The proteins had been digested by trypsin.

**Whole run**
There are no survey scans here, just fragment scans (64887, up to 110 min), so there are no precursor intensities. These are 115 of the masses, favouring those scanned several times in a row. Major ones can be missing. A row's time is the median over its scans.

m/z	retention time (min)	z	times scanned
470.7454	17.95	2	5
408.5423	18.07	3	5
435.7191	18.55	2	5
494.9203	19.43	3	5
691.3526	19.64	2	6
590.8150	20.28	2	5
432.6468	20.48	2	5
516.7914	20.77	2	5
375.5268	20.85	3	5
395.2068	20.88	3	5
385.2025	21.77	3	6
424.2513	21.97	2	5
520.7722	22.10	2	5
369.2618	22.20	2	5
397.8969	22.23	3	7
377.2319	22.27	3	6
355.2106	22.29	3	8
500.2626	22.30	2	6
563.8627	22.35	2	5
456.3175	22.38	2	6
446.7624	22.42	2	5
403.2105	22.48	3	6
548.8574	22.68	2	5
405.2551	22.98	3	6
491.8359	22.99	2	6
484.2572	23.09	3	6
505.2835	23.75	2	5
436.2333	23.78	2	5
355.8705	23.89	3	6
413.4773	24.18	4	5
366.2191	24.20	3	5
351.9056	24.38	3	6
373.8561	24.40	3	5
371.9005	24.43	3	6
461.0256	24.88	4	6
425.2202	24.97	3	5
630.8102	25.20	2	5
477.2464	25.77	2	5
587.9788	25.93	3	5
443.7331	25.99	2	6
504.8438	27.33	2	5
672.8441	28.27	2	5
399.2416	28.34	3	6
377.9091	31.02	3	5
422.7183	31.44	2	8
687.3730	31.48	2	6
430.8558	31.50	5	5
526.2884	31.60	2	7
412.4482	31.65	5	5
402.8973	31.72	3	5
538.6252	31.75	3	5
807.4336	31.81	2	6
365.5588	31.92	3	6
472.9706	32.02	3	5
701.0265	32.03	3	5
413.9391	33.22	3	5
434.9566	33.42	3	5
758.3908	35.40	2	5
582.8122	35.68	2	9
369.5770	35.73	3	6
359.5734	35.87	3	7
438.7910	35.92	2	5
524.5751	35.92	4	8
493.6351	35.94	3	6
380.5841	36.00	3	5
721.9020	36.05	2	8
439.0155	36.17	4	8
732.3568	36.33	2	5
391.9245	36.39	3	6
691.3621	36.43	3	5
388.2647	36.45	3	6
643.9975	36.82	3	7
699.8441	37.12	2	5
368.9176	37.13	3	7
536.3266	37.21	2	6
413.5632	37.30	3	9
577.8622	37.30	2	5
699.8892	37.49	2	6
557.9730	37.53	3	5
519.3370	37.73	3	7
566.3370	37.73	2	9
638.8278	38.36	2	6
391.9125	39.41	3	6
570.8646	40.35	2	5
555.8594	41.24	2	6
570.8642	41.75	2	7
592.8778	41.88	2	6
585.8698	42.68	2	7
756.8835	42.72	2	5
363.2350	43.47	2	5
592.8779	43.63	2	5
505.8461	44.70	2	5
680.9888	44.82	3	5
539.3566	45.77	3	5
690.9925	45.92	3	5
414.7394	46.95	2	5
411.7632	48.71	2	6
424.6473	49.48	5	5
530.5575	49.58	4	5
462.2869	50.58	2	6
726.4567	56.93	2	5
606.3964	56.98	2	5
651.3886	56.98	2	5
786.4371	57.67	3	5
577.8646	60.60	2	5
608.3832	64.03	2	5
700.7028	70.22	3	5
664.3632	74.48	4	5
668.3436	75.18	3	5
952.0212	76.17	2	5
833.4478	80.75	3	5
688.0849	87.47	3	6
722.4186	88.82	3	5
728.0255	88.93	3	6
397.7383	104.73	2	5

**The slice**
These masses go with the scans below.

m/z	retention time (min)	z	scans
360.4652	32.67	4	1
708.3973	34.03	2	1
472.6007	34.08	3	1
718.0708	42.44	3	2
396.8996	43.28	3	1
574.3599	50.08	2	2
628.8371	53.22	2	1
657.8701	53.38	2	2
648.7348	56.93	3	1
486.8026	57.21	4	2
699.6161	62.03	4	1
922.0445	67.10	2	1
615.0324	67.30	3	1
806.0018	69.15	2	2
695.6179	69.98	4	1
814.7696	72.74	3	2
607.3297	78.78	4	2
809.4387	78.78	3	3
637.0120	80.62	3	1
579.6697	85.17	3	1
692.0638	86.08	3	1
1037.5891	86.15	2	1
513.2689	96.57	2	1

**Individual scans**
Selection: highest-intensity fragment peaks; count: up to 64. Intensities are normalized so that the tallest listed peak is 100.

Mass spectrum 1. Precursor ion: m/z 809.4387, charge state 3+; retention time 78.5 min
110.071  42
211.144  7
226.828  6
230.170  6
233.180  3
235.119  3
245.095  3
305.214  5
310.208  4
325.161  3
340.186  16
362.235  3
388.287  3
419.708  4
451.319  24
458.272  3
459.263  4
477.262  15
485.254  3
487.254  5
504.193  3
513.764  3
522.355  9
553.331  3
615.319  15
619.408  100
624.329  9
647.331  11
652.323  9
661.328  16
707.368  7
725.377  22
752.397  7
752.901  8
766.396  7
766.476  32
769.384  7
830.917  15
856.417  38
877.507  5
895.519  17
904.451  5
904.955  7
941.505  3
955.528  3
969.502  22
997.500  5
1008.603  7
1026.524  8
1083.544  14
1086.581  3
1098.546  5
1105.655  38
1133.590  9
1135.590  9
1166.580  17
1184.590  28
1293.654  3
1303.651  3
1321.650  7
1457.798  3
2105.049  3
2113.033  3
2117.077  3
First choice: (tmtpro)-GDFTMIGGTHPIEFPAK(tmtpro)
Chance of being right: 99%
Labelled peaks: {"Imm-H": 110.071, "internal PI": 211.144, "internal HP": 235.119, "whole tag": 305.214, "y3^2+": 310.208, "internal PIE": 340.186, "b1": 362.235, "y1": 451.319, "b2": 477.262, "internal PIEF": 487.254, "y2": 522.355, "y7^2+": 553.331, "y3": 619.408, "b3": 624.329, "b10-H2O^2+": 652.323, "b10^2+": 661.328, "b4-H2O": 707.368, "b4": 725.377, "b12^2+": 766.396, "y4": 766.476, "b13^2+": 830.917, "b5": 856.417, "y5-H2O": 877.507, "y5": 895.519, "b14^2+": 904.451, "b14^2+ iso1": 904.955, "a6": 941.505, "b6": 969.502, "y6": 1008.603, "b7": 1026.524, "b8": 1083.544, "y7": 1105.655, "b9-H2O": 1166.580, "b9": 1184.590, "a10": 1293.654, "b10-H2O": 1303.651, "b10": 1321.650, "y11": 1457.798}

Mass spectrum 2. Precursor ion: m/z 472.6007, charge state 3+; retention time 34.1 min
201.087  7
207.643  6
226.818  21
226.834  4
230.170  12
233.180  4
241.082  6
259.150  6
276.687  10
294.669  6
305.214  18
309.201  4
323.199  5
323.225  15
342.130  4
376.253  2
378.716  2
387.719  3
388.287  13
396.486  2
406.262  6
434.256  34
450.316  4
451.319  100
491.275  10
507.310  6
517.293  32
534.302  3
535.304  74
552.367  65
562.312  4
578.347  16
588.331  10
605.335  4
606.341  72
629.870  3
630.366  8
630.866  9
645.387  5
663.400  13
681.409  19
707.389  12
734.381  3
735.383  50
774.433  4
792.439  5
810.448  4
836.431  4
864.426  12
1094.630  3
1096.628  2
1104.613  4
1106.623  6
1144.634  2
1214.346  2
First choice: (tmtpro)-ETAEETK(tmtpro)
Chance of being right: 99%
Labelled peaks: {"internal AE": 201.087, "y2^2+": 276.687, "whole tag": 305.214, "a1": 406.262, "b1": 434.256, "y1": 451.319, "a2": 507.310, "b2-H2O": 517.293, "b2": 535.304, "y2": 552.367, "a3": 578.347, "b3-H2O": 588.331, "b3": 606.341, "y3-H2O": 663.400, "y3": 681.409, "a4": 707.389, "b4": 735.383, "y4-H2O": 792.439, "y4": 810.448, "a5": 836.431, "b5": 864.426}

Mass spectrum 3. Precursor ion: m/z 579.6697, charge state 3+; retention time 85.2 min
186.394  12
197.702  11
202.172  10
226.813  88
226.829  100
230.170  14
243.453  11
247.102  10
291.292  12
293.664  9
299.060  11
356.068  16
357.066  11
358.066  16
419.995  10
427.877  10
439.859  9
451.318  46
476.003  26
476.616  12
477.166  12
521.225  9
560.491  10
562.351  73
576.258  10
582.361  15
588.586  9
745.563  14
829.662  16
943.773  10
First choice: no confident match

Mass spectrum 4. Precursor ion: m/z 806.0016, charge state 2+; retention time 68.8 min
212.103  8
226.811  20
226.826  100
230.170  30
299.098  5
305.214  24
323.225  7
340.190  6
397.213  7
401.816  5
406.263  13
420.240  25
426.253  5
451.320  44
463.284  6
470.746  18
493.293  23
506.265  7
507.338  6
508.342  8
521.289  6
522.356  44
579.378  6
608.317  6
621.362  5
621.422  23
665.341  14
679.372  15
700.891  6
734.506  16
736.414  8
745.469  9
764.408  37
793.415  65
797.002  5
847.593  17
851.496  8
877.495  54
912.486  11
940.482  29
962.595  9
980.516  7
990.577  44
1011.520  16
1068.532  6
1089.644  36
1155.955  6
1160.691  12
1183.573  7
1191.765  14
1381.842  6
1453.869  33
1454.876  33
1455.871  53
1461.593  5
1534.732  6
First choice: (tmtpro)-DTSGVLLVAK(tmtpro)
Chance of being right: 99%
Labelled peaks: {"whole tag": 305.214, "b1": 420.240, "y1": 451.320, "a2": 493.293, "b2": 521.289, "y2": 522.356, "b3": 608.317, "y3": 621.422, "b4": 665.341, "y4": 734.506, "a5": 736.414, "b5": 764.408, "p-H2O^2+": 797.002, "y5": 847.593, "b6": 877.495, "b7": 990.577, "b8": 1089.644, "b9": 1160.691, "y9": 1191.765}

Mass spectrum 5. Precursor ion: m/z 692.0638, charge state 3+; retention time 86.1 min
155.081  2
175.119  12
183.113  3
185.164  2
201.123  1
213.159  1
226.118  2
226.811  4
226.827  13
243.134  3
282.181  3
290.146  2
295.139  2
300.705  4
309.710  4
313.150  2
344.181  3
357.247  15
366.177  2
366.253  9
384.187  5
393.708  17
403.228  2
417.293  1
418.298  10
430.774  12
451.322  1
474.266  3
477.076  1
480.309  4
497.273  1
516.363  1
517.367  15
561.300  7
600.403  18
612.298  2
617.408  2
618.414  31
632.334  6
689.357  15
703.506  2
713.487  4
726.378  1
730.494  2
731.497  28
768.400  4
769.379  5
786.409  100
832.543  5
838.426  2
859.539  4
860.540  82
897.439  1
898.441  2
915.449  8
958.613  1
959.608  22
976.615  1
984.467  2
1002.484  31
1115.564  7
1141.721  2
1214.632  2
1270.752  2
First choice: (tmtpro)-LVTLEVLSEPGASAIDR
Chance of being right: 99%
Labelled peaks: {"internal PG": 155.081, "y1": 175.119, "internal VT-H2O": 183.113, "internal VL-CO": 185.164, "internal VT": 201.123, "internal VL": 213.159, "internal PGA": 226.118, "internal LE": 243.134, "y2": 290.146, "internal PGAS": 313.150, "internal TLE": 344.181, "internal PGASA": 384.187, "y8^2+": 393.708, "y3": 403.228, "b1": 418.298, "y4": 474.266, "internal PGASAI": 497.273, "b2": 517.367, "y5": 561.300, "b3-H2O": 600.403, "b3": 618.414, "y6": 632.334, "y7": 689.357, "a4": 703.506, "b4-H2O": 713.487, "b4": 731.497, "y8-H2O": 768.400, "y8-NH3": 769.379, "y8": 786.409, "a5": 832.543, "b5": 860.540, "y9-H2O": 897.439, "y9-H2O iso1": 898.441, "y9": 915.449, "b6": 959.608, "y10-H2O": 984.467, "y10": 1002.484, "y11": 1115.564, "b8-H2O": 1141.721, "y12": 1214.632, "b9-H2O": 1270.752}

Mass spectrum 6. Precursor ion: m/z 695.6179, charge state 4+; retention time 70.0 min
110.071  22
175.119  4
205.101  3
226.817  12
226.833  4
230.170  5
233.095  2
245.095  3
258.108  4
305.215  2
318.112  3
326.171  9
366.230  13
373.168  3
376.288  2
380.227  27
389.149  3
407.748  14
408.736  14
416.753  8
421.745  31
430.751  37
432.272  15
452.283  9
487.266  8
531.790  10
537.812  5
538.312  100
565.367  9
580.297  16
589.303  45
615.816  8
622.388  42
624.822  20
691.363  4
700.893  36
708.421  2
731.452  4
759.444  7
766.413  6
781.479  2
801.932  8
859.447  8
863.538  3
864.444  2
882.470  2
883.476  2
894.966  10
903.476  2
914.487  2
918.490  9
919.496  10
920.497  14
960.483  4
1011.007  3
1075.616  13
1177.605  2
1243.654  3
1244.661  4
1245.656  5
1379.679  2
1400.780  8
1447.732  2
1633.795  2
First choice: (tmtpro)-FIGHTMADAMPLDPDK(tmtpro)NAAR
Chance of being right: 99%
Labelled peaks: {"Imm-H": 110.071, "y1": 175.119, "internal TM-CO": 205.101, "internal TM": 233.095, "internal ADA": 258.108, "whole tag": 305.215, "internal MAD": 318.112, "internal PLD": 326.171, "b4^2+": 380.227, "internal MADA": 389.149, "b5-H2O^2+": 421.745, "b5^2+": 430.751, "y5^2+": 432.272, "b1": 452.283, "b6-H2O^2+": 487.266, "b7^2+": 531.790, "y7^2+": 538.312, "b2": 565.367, "b8-H2O^2+": 580.297, "b8^2+": 589.303, "b9-H2O^2+": 615.816, "b3": 622.388, "b9^2+": 624.822, "p-NH3^4+": 691.363, "y10^2+": 700.893, "a4": 731.452, "b4": 759.444, "y11^2+": 766.413, "y12^2+": 801.932, "y13^2+": 859.447, "y5": 863.538, "y14^2+": 894.966, "y15^2+": 960.483, "y16^2+": 1011.007, "y7": 1075.616, "b8": 1177.605, "b10": 1379.679, "y10": 1400.780}

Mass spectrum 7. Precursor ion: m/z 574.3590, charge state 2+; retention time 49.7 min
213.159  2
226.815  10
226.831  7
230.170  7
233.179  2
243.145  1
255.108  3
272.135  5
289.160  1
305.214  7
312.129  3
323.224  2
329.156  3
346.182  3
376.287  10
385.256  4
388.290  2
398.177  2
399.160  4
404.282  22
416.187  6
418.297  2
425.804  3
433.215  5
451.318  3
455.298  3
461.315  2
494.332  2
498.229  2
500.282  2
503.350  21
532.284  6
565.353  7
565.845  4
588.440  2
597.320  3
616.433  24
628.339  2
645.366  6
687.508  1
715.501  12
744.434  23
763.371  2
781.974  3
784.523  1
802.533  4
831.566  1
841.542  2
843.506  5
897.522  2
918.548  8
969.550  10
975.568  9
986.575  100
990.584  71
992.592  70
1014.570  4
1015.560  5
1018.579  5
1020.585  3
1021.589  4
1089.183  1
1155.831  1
First choice: (tmtpro)-VVIVSGNR
Chance of being right: 99%
Labelled peaks: {"y2-NH3": 272.135, "y2": 289.160, "whole tag": 305.214, "y3-NH3": 329.156, "y3": 346.182, "a1": 376.287, "b1": 404.282, "y4-NH3": 416.187, "y4": 433.215, "b2": 503.350, "y5": 532.284, "p-H2O^2+": 565.353, "p-NH3^2+": 565.845, "a3": 588.440, "b3": 616.433, "y6-NH3": 628.339, "y6": 645.366, "a4": 687.508, "b4": 715.501, "y7": 744.434, "b5-H2O": 784.523, "b5": 802.533, "b6-H2O": 841.542}

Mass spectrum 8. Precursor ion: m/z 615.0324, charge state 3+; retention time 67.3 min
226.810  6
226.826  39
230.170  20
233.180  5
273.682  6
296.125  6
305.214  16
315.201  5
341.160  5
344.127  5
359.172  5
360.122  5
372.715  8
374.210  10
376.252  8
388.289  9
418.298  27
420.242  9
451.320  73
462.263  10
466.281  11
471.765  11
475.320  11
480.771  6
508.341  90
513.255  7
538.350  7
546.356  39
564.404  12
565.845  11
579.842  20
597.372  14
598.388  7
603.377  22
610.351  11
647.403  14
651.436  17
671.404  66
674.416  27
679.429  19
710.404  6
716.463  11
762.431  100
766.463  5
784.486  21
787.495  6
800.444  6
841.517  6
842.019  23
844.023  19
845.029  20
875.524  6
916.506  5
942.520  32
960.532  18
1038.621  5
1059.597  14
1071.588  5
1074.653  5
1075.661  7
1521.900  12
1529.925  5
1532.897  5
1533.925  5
First choice: (tmtpro)-LQTDPTVIYGK(tmtpro)
Chance of being right: 99%
Labelled peaks: {"whole tag": 305.214, "b1": 418.298, "y1": 451.320, "y2": 508.341, "b2": 546.356, "b3": 647.403, "y3": 671.404, "b4": 762.431, "y4": 784.486, "b6-H2O": 942.520, "b6": 960.532, "b7": 1059.597}

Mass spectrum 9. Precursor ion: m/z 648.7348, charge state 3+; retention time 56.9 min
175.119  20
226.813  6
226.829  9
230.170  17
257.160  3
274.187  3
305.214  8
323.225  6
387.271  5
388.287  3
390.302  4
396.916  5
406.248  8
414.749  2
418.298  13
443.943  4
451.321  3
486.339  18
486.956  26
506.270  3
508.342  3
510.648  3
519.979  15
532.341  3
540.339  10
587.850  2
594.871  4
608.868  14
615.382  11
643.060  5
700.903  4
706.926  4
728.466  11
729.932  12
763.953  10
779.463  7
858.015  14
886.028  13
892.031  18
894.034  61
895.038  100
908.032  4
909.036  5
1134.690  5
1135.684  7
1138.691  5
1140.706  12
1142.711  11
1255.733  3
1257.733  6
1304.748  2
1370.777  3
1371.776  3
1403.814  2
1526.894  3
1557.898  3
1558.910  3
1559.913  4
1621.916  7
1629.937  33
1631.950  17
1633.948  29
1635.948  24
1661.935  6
First choice: (tmtpro)-INDK(tmtpro)HIEVIVR
Chance of being right: 99%
Labelled peaks: {"y1": 175.119, "y2-NH3": 257.160, "y2": 274.187, "whole tag": 305.214, "y3": 387.271, "a1": 390.302, "b1": 418.298, "y4": 486.339, "b2": 532.341, "b4^2+": 540.339, "b5^2+": 608.868, "y5": 615.382, "p-NH3^3+": 643.060, "y9^2+": 706.926, "y6": 728.466, "b7^2+": 729.932, "y10^2+": 763.953, "b8^2+": 779.463, "y10": 1526.894}

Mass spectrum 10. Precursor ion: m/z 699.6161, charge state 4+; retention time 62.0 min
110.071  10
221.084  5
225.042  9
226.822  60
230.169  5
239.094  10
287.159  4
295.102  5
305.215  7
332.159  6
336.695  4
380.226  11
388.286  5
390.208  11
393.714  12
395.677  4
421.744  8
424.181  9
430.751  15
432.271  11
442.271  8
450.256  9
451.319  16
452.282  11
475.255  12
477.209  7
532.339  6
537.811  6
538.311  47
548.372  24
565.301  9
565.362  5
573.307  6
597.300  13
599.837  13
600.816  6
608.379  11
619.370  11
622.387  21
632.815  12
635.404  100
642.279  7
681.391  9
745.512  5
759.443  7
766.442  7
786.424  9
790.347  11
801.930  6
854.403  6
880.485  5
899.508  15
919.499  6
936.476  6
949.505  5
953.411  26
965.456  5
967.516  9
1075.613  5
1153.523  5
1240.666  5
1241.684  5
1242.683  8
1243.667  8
Against scan 6, the neutral mass is about 15.99 Da heavier. Recurring here: that scan's b3, b4, b4^2+, b5^2+, y5^2+, y7, y7^2+ and y12^2+. Shifted by that mass, divided by the ion's charge: that scan's b8^2+ to 597.300, b9^2+ to 632.815.
First choice: (tmtpro)-FIGHTM(ox)ADAMPLDPDK(tmtpro)NAAR
Chance of being right: 99%
Labelled peaks: {"Imm-H": 110.071, "whole tag": 305.215, "b4^2+": 380.226, "b5-H2O^2+": 421.744, "b5^2+": 430.751, "y5^2+": 432.271, "b1": 452.282, "y7^2+": 538.311, "b2": 565.362, "b8^2+": 597.300, "b3": 622.387, "b9^2+": 632.815, "b4": 759.443, "y12^2+": 801.930, "y7": 1075.613}

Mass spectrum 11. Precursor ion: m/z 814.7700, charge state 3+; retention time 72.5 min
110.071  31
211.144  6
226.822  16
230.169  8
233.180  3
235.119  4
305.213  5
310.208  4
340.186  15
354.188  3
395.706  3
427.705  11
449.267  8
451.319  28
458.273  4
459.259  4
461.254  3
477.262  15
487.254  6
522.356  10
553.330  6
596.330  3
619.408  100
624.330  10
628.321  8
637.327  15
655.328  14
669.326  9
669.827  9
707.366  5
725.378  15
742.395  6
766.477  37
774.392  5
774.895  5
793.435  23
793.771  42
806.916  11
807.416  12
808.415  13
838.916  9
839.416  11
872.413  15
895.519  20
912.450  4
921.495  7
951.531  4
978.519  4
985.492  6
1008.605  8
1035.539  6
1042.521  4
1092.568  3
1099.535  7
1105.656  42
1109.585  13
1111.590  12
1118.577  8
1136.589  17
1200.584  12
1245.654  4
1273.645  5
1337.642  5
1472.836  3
Against scan 1, this peptide measures about 15.99 Da heavier. The peaks in common include scan 1's y2, y3, y3^2+, y4, y5, y6, y7 and y7^2+. Moved by the same mass: scan 1's b5 to 872.413, b6 to 985.492, b7 to 1042.521, b8 to 1099.535, b9 to 1200.584.
First choice: (tmtpro)-GDFTM(ox)IGGTHPIEFPAK(tmtpro)
Chance of being right: 99%
Labelled peaks: {"Imm-H": 110.071, "internal PI": 211.144, "internal HP": 235.119, "whole tag": 305.213, "y3^2+": 310.208, "internal PIE": 340.186, "a2": 449.267, "y1": 451.319, "b2": 477.262, "internal PIEF": 487.254, "y2": 522.356, "y7^2+": 553.330, "a3": 596.330, "y3": 619.408, "b3": 624.330, "b10^2+": 669.326, "b10^2+ iso1": 669.827, "b4-H2O": 707.366, "b4": 725.378, "y4": 766.477, "b12^2+": 774.392, "b12^2+ iso1": 774.895, "p-CH4SO^3+": 793.435, "p-CH4SO^3+ iso1": 793.771, "b5-CH4SO": 808.415, "b13^2+": 838.916, "b13^2+ iso1": 839.416, "b5": 872.413, "y5": 895.519, "b14^2+": 912.450, "b6-CH4SO": 921.495, "b7-CH4SO": 978.519, "b6": 985.492, "y6": 1008.605, "b8-CH4SO": 1035.539, "b7": 1042.521, "b8": 1099.535, "y7": 1105.656, "b9-CH4SO": 1136.589, "b9": 1200.584, "b10-CH4SO": 1273.645, "b10": 1337.642}

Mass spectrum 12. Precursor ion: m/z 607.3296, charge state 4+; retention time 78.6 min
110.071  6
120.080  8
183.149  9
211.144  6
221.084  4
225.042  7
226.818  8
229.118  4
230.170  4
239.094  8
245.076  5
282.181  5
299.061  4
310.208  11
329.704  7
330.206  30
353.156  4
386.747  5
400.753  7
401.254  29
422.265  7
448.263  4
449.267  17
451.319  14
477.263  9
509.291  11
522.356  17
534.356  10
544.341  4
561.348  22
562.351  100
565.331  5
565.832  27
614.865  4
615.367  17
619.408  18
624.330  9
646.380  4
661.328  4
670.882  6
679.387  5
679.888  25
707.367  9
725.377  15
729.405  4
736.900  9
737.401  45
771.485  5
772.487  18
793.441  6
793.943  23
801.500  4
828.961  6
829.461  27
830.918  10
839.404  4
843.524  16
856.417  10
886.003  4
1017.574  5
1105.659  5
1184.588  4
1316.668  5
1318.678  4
The same neutral mass as scan 1, at another charge and at about the same time. Recurring here: scan 1's b9, b10^2+, b13^2+, y1, y2, y3, y3^2+ and y7.
First choice: (tmtpro)-GDFTMIGGTHPIEFPAK(tmtpro)
Chance of being right: 99%
Labelled peaks: {"Imm-H": 110.071, "Imm-F": 120.080, "y3^2+": 310.208, "internal GGTH": 353.156, "y5^2+": 448.263, "a2": 449.267, "y1": 451.319, "b2": 477.263, "y2": 522.356, "y3": 619.408, "b3": 624.330, "b10^2+": 661.328, "b4-H2O": 707.367, "b4": 725.377, "y11^2+": 729.405, "b13^2+": 830.918, "b5": 856.417, "y7": 1105.659, "b9": 1184.588}
Looks chimeric with: (tmtpro)-GSLPIALDEVITDGHK(tmtpro)R (4+), giving b3 562.351, b5 772.487, y4 801.500, b6 843.524, y6 1017.574

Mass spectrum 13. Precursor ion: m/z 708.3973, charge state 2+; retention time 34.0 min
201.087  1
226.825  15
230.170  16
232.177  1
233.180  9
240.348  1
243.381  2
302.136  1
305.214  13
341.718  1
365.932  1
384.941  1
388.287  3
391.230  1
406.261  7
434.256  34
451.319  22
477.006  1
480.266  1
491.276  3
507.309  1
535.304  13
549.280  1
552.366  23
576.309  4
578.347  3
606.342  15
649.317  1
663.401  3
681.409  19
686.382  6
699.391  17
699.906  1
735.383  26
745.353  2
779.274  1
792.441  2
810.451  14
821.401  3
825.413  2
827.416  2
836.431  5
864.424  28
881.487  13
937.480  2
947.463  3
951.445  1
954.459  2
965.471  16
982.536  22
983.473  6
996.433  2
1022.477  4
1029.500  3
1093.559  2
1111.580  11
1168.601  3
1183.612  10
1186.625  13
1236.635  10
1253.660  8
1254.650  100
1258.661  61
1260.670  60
The same neutral mass as scan 2, at another charge and at about the same time. The peaks in common include that scan's b2, b3, b4, b5, y1, y2, y3 and y4.
First choice: (tmtpro)-ETAEETK(tmtpro)
Chance of being right: 99%
Labelled peaks: {"internal AE": 201.087, "internal TAE": 302.136, "whole tag": 305.214, "a1": 406.261, "b1": 434.256, "y1": 451.319, "a2": 507.309, "b2": 535.304, "y2": 552.366, "a3": 578.347, "b3": 606.342, "y3-H2O": 663.401, "y3": 681.409, "p-H2O^2+": 699.391, "b4": 735.383, "y4-H2O": 792.441, "y4": 810.451, "a5": 836.431, "b5": 864.424, "y5": 881.487, "a6": 937.480, "b6-H2O": 947.463, "b6": 965.471, "y6": 982.536}

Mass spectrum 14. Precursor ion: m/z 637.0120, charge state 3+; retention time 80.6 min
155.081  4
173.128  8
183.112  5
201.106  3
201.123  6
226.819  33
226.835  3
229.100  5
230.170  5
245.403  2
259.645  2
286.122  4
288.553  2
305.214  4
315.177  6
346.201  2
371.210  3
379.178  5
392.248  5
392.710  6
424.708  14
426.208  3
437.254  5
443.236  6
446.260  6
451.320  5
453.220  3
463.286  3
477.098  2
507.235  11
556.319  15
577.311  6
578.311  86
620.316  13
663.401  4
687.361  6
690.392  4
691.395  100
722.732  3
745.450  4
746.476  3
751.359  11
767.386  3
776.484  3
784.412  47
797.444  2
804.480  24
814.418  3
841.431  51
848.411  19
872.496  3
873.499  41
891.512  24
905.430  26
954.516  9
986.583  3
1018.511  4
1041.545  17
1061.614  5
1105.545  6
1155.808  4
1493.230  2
First choice: (tmtpro)-SADLISIGPMLQGM(ox)R
Chance of being right: 99%
Labelled peaks: {"internal GP": 155.081, "internal IS-CO": 173.128, "internal IS-H2O": 183.112, "internal PM-CO": 201.106, "internal IS": 201.123, "internal PM": 229.100, "internal GPM": 286.122, "whole tag": 305.214, "y3-CH4SO": 315.177, "y3": 379.178, "b1": 392.248, "y7-CH4SO^2+": 392.710, "y7^2+": 424.708, "y4-CH4SO": 443.236, "y8^2+": 453.220, "b2": 463.286, "y4": 507.235, "y5-CH4SO": 556.319, "b3": 578.311, "y5": 620.316, "a4": 663.401, "y6-CH4SO": 687.361, "b4": 691.395, "y6": 751.359, "a5": 776.484, "y7-CH4SO": 784.412, "b5": 804.480, "y8-CH4SO": 841.431, "y7": 848.411, "b6-H2O": 873.499, "b6": 891.512, "y8": 905.430, "y9-CH4SO": 954.516, "b7-H2O": 986.583, "y9": 1018.511, "y10-CH4SO": 1041.545, "b8": 1061.614, "y10": 1105.545}

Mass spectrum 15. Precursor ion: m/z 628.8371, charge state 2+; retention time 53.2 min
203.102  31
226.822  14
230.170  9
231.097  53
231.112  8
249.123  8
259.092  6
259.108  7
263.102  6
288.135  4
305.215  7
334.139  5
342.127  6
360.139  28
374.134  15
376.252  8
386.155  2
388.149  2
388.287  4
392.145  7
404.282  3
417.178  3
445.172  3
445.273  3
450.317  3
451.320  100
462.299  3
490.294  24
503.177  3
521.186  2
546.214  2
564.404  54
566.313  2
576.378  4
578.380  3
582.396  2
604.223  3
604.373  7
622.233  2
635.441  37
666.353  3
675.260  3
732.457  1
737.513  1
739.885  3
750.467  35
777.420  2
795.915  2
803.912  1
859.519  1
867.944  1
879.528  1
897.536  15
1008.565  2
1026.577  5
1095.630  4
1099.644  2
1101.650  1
First choice: TEEFDAIK(tmtpro)
Chance of being right: 99%
Labelled peaks: {"a2": 203.102, "b2": 231.097, "internal EE": 259.092, "internal FD": 263.102, "whole tag": 305.215, "internal FDA": 334.139, "b3-H2O": 342.127, "b3": 360.139, "internal EFD-H2O": 374.134, "internal EFD": 392.145, "y1": 451.320, "internal EEFD": 521.186, "y2": 564.404, "b5-H2O": 604.223, "b5": 622.233, "y3": 635.441, "b6-H2O": 675.260, "y4-H2O": 732.457, "y4": 750.467, "y5-H2O": 879.528, "y5": 897.536, "y6-H2O": 1008.565, "y6": 1026.577}

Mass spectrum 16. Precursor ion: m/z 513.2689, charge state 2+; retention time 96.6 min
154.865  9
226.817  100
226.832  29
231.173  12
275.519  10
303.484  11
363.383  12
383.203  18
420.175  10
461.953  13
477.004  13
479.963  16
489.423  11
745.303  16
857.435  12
First choice: no reliable match

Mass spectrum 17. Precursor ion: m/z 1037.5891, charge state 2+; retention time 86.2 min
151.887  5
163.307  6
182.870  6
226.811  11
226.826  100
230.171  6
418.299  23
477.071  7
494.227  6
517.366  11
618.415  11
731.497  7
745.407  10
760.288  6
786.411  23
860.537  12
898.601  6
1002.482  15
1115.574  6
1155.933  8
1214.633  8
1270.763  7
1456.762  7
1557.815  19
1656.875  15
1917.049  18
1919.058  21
Same neutral mass as scan 5, in a different charge state and at about the same time. Recurring here: scan 5's b2, b3, b4, b5, y8, y10, y11 and y12.
First choice: (tmtpro)-LVTLEVLSEPGASAIDR
Chance of being right: 99%
Labelled peaks: {"b1": 418.299, "b2": 517.366, "b3": 618.415, "b4": 731.497, "y8": 786.411, "b5": 860.537, "y10": 1002.482, "y11": 1115.574, "y12": 1214.633, "b9-H2O": 1270.763, "y14": 1456.762, "y15": 1557.815, "y16": 1656.875}

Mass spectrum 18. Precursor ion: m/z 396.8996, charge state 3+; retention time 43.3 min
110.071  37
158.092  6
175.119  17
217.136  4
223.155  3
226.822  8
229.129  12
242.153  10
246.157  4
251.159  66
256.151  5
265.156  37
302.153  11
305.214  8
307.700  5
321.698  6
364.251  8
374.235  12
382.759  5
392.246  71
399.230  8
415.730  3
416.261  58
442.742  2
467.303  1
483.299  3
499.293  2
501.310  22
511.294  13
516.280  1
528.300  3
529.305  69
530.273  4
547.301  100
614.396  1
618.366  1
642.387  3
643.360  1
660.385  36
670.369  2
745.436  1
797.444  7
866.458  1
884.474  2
First choice: (tmtpro)-SHLMGIAR
Chance of being right: 99%
Labelled peaks: {"Imm-H": 110.071, "y1-NH3": 158.092, "y1": 175.119, "y2-NH3": 229.129, "y2": 246.157, "b2-H2O^2+": 256.151, "b2^2+": 265.156, "internal LMG": 302.153, "whole tag": 305.214, "b3^2+": 321.698, "a1": 364.251, "b1": 392.246, "b5^2+": 415.730, "y4": 416.261, "a2": 501.310, "b2-H2O": 511.294, "b2": 529.305, "y5-NH3": 530.273, "y5": 547.301, "a3": 614.396, "b3": 642.387, "y6-NH3": 643.360, "y6": 660.385, "y7": 797.444}

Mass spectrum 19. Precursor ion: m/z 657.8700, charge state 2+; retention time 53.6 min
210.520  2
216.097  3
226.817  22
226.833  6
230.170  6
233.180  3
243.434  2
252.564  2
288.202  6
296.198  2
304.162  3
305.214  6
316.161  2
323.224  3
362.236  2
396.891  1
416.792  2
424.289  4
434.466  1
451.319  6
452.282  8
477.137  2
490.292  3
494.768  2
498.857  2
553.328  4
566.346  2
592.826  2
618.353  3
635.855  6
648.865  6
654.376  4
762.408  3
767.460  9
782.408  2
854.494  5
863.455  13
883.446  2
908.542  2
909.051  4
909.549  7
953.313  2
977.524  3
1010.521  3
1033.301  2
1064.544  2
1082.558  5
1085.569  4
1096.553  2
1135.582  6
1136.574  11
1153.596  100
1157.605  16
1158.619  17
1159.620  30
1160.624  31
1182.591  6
First choice: (tmtpro)-FTTLSQSAR
Chance of being right: 90%
Labelled peaks: {"whole tag": 305.214, "y3-NH3": 316.161, "a1": 424.289, "b1": 452.282, "b2": 553.328, "p-H2O^2+": 648.865, "b3": 654.376, "y7": 762.408, "b4": 767.460, "b5": 854.494, "y8": 863.455}

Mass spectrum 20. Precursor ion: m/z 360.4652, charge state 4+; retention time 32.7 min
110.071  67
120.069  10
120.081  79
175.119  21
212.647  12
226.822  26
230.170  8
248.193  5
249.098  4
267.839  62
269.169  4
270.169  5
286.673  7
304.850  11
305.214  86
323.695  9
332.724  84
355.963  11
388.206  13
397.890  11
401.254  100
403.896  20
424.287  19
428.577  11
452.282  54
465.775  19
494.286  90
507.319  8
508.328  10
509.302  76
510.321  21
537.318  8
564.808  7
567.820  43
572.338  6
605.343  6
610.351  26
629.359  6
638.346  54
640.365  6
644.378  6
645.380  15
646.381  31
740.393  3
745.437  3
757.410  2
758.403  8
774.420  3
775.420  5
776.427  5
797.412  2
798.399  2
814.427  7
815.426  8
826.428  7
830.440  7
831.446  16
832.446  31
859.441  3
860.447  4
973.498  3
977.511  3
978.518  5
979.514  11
First choice: (tmtpro)-FGEHGK(tmtpro)R
Chance of being right: 99%
Labelled peaks: {"Imm-H": 110.071, "Imm-F": 120.081, "y1": 175.119, "y4^3+": 267.839, "whole tag": 305.214, "y3^2+": 332.724, "p-H2O^4+": 355.963, "b4^2+": 388.206, "y4^2+": 401.254, "a1": 424.287, "b1": 452.282, "y5^2+": 465.775, "y6^2+": 494.286, "b2": 509.302, "a3": 610.351, "b3": 638.346}

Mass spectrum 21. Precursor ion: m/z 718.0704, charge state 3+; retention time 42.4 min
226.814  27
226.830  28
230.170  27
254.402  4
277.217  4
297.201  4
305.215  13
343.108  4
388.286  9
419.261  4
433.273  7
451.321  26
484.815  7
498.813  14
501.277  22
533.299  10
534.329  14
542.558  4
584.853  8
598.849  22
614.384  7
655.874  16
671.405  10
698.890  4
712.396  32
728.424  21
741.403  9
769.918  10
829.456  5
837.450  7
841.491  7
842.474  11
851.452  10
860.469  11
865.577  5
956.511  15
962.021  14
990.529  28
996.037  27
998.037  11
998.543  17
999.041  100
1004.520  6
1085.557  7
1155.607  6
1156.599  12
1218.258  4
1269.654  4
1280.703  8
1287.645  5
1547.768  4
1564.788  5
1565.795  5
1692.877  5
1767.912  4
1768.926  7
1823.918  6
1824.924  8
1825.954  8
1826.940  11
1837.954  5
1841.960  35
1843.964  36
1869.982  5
First choice: (tmtpro)-QK(tmtpro)MAENNGGYK(tmtpro)
Chance of being right: 99%
Labelled peaks: {"whole tag": 305.215, "b1": 433.273, "y1": 451.321, "b3^2+": 498.813, "b4^2+": 534.329, "b5^2+": 598.849, "y2": 614.384, "b6^2+": 655.874, "y3": 671.405, "p-NH3^3+": 712.396, "y4": 728.424, "b8^2+": 741.403, "b9^2+": 769.918, "y5": 842.474, "b10^2+": 851.452, "y10^2+": 860.469, "b2": 865.577, "y6": 956.511, "y7": 1085.557, "y8": 1156.599, "y9": 1287.645}

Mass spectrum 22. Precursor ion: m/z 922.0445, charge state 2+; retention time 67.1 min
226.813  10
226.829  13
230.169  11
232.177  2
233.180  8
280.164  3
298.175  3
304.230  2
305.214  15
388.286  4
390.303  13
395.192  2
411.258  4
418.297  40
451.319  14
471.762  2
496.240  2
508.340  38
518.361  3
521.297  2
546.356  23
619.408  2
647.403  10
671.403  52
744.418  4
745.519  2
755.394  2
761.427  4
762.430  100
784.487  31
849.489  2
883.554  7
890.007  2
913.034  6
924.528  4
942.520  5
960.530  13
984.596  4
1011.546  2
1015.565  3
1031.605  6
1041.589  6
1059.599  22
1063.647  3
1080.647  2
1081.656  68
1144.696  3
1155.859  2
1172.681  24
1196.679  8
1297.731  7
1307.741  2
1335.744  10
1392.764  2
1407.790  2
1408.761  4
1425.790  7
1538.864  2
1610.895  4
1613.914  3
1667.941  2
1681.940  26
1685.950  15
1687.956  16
The same neutral mass as scan 8, at another charge and at about the same time. Recurring here: that scan's b3, b4, b6, b7, y1, y2, y3 and y4.
First choice: (tmtpro)-LQTDPTVIYGK(tmtpro)
Chance of being right: 99%
Labelled peaks: {"internal PTV-H2O": 280.164, "internal PTV": 298.175, "whole tag": 305.214, "a1": 390.303, "internal PTVI": 411.258, "b1": 418.297, "y1": 451.319, "y2": 508.340, "a2": 518.361, "b2": 546.356, "a3": 619.408, "b3": 647.403, "y3": 671.403, "b4-H2O": 744.418, "b4": 762.430, "y4": 784.487, "y5": 883.554, "p-H2O^2+": 913.034, "b6-H2O": 942.520, "b6": 960.530, "y6": 984.596, "a7": 1031.605, "b7-H2O": 1041.589, "b7": 1059.599, "y7-H2O": 1063.647, "y7": 1081.656, "b8": 1172.681, "y8": 1196.679, "y9": 1297.731, "b9": 1335.744, "b10": 1392.764, "y10-NH3": 1408.761, "y10": 1425.790}

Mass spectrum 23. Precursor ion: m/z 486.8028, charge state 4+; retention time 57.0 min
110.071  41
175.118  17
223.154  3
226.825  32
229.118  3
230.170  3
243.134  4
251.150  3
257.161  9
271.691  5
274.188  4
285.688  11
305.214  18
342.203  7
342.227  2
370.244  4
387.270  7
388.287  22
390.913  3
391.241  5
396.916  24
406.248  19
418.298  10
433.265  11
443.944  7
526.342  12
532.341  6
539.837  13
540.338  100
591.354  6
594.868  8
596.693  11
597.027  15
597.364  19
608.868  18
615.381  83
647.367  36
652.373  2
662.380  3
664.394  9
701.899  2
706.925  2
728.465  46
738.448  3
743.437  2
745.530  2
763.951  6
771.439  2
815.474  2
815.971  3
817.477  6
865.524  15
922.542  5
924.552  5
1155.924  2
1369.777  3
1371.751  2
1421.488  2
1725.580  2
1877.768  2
Same neutral mass as scan 9, at another charge and at about the same time. The peaks in common include that scan's b5^2+, y1, y2, y3, y5, y6, y9^2+ and y10^2+.
First choice: (tmtpro)-INDK(tmtpro)HIEVIVR
Chance of being right: 99%
Labelled peaks: {"Imm-H": 110.071, "y1": 175.118, "internal HI-CO": 223.154, "internal EV": 229.118, "internal IE": 243.134, "internal HI": 251.150, "y2-NH3": 257.161, "y2": 274.188, "whole tag": 305.214, "internal IEV": 342.203, "y3-NH3": 370.244, "y3": 387.270, "b5^3+": 406.248, "b1": 418.298, "y7^2+": 433.265, "b6^3+": 443.944, "b2": 532.341, "b4^2+": 540.338, "b5^2+": 608.868, "y5": 615.381, "b3": 647.367, "internal NDK(tmtpro)": 662.380, "y9^2+": 706.925, "y6": 728.465, "y10^2+": 763.951, "y7": 865.524}

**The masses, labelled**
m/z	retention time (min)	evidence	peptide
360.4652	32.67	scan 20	(tmtpro)-FGEHGK(tmtpro)R
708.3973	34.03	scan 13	(tmtpro)-ETAEETK(tmtpro)
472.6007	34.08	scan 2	(tmtpro)-ETAEETK(tmtpro)
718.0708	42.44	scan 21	(tmtpro)-QK(tmtpro)MAENNGGYK(tmtpro)
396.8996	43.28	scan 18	(tmtpro)-SHLMGIAR
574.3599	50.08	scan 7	(tmtpro)-VVIVSGNR
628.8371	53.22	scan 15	TEEFDAIK(tmtpro)
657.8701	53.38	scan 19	(tmtpro)-FTTLSQSAR
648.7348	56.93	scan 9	(tmtpro)-INDK(tmtpro)HIEVIVR
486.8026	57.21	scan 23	(tmtpro)-INDK(tmtpro)HIEVIVR
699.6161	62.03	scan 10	(tmtpro)-FIGHTM(ox)ADAMPLDPDK(tmtpro)NAAR
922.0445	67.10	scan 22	(tmtpro)-LQTDPTVIYGK(tmtpro)
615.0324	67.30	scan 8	(tmtpro)-LQTDPTVIYGK(tmtpro)
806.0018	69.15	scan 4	(tmtpro)-DTSGVLLVAK(tmtpro)
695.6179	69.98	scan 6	(tmtpro)-FIGHTMADAMPLDPDK(tmtpro)NAAR
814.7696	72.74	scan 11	(tmtpro)-GDFTM(ox)IGGTHPIEFPAK(tmtpro)
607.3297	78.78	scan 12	(tmtpro)-GDFTMIGGTHPIEFPAK(tmtpro)
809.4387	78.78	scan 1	(tmtpro)-GDFTMIGGTHPIEFPAK(tmtpro)
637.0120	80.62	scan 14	(tmtpro)-SADLISIGPMLQGM(ox)R
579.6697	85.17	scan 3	unknown
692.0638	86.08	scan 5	(tmtpro)-LVTLEVLSEPGASAIDR
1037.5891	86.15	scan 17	(tmtpro)-LVTLEVLSEPGASAIDR
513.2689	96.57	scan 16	unknown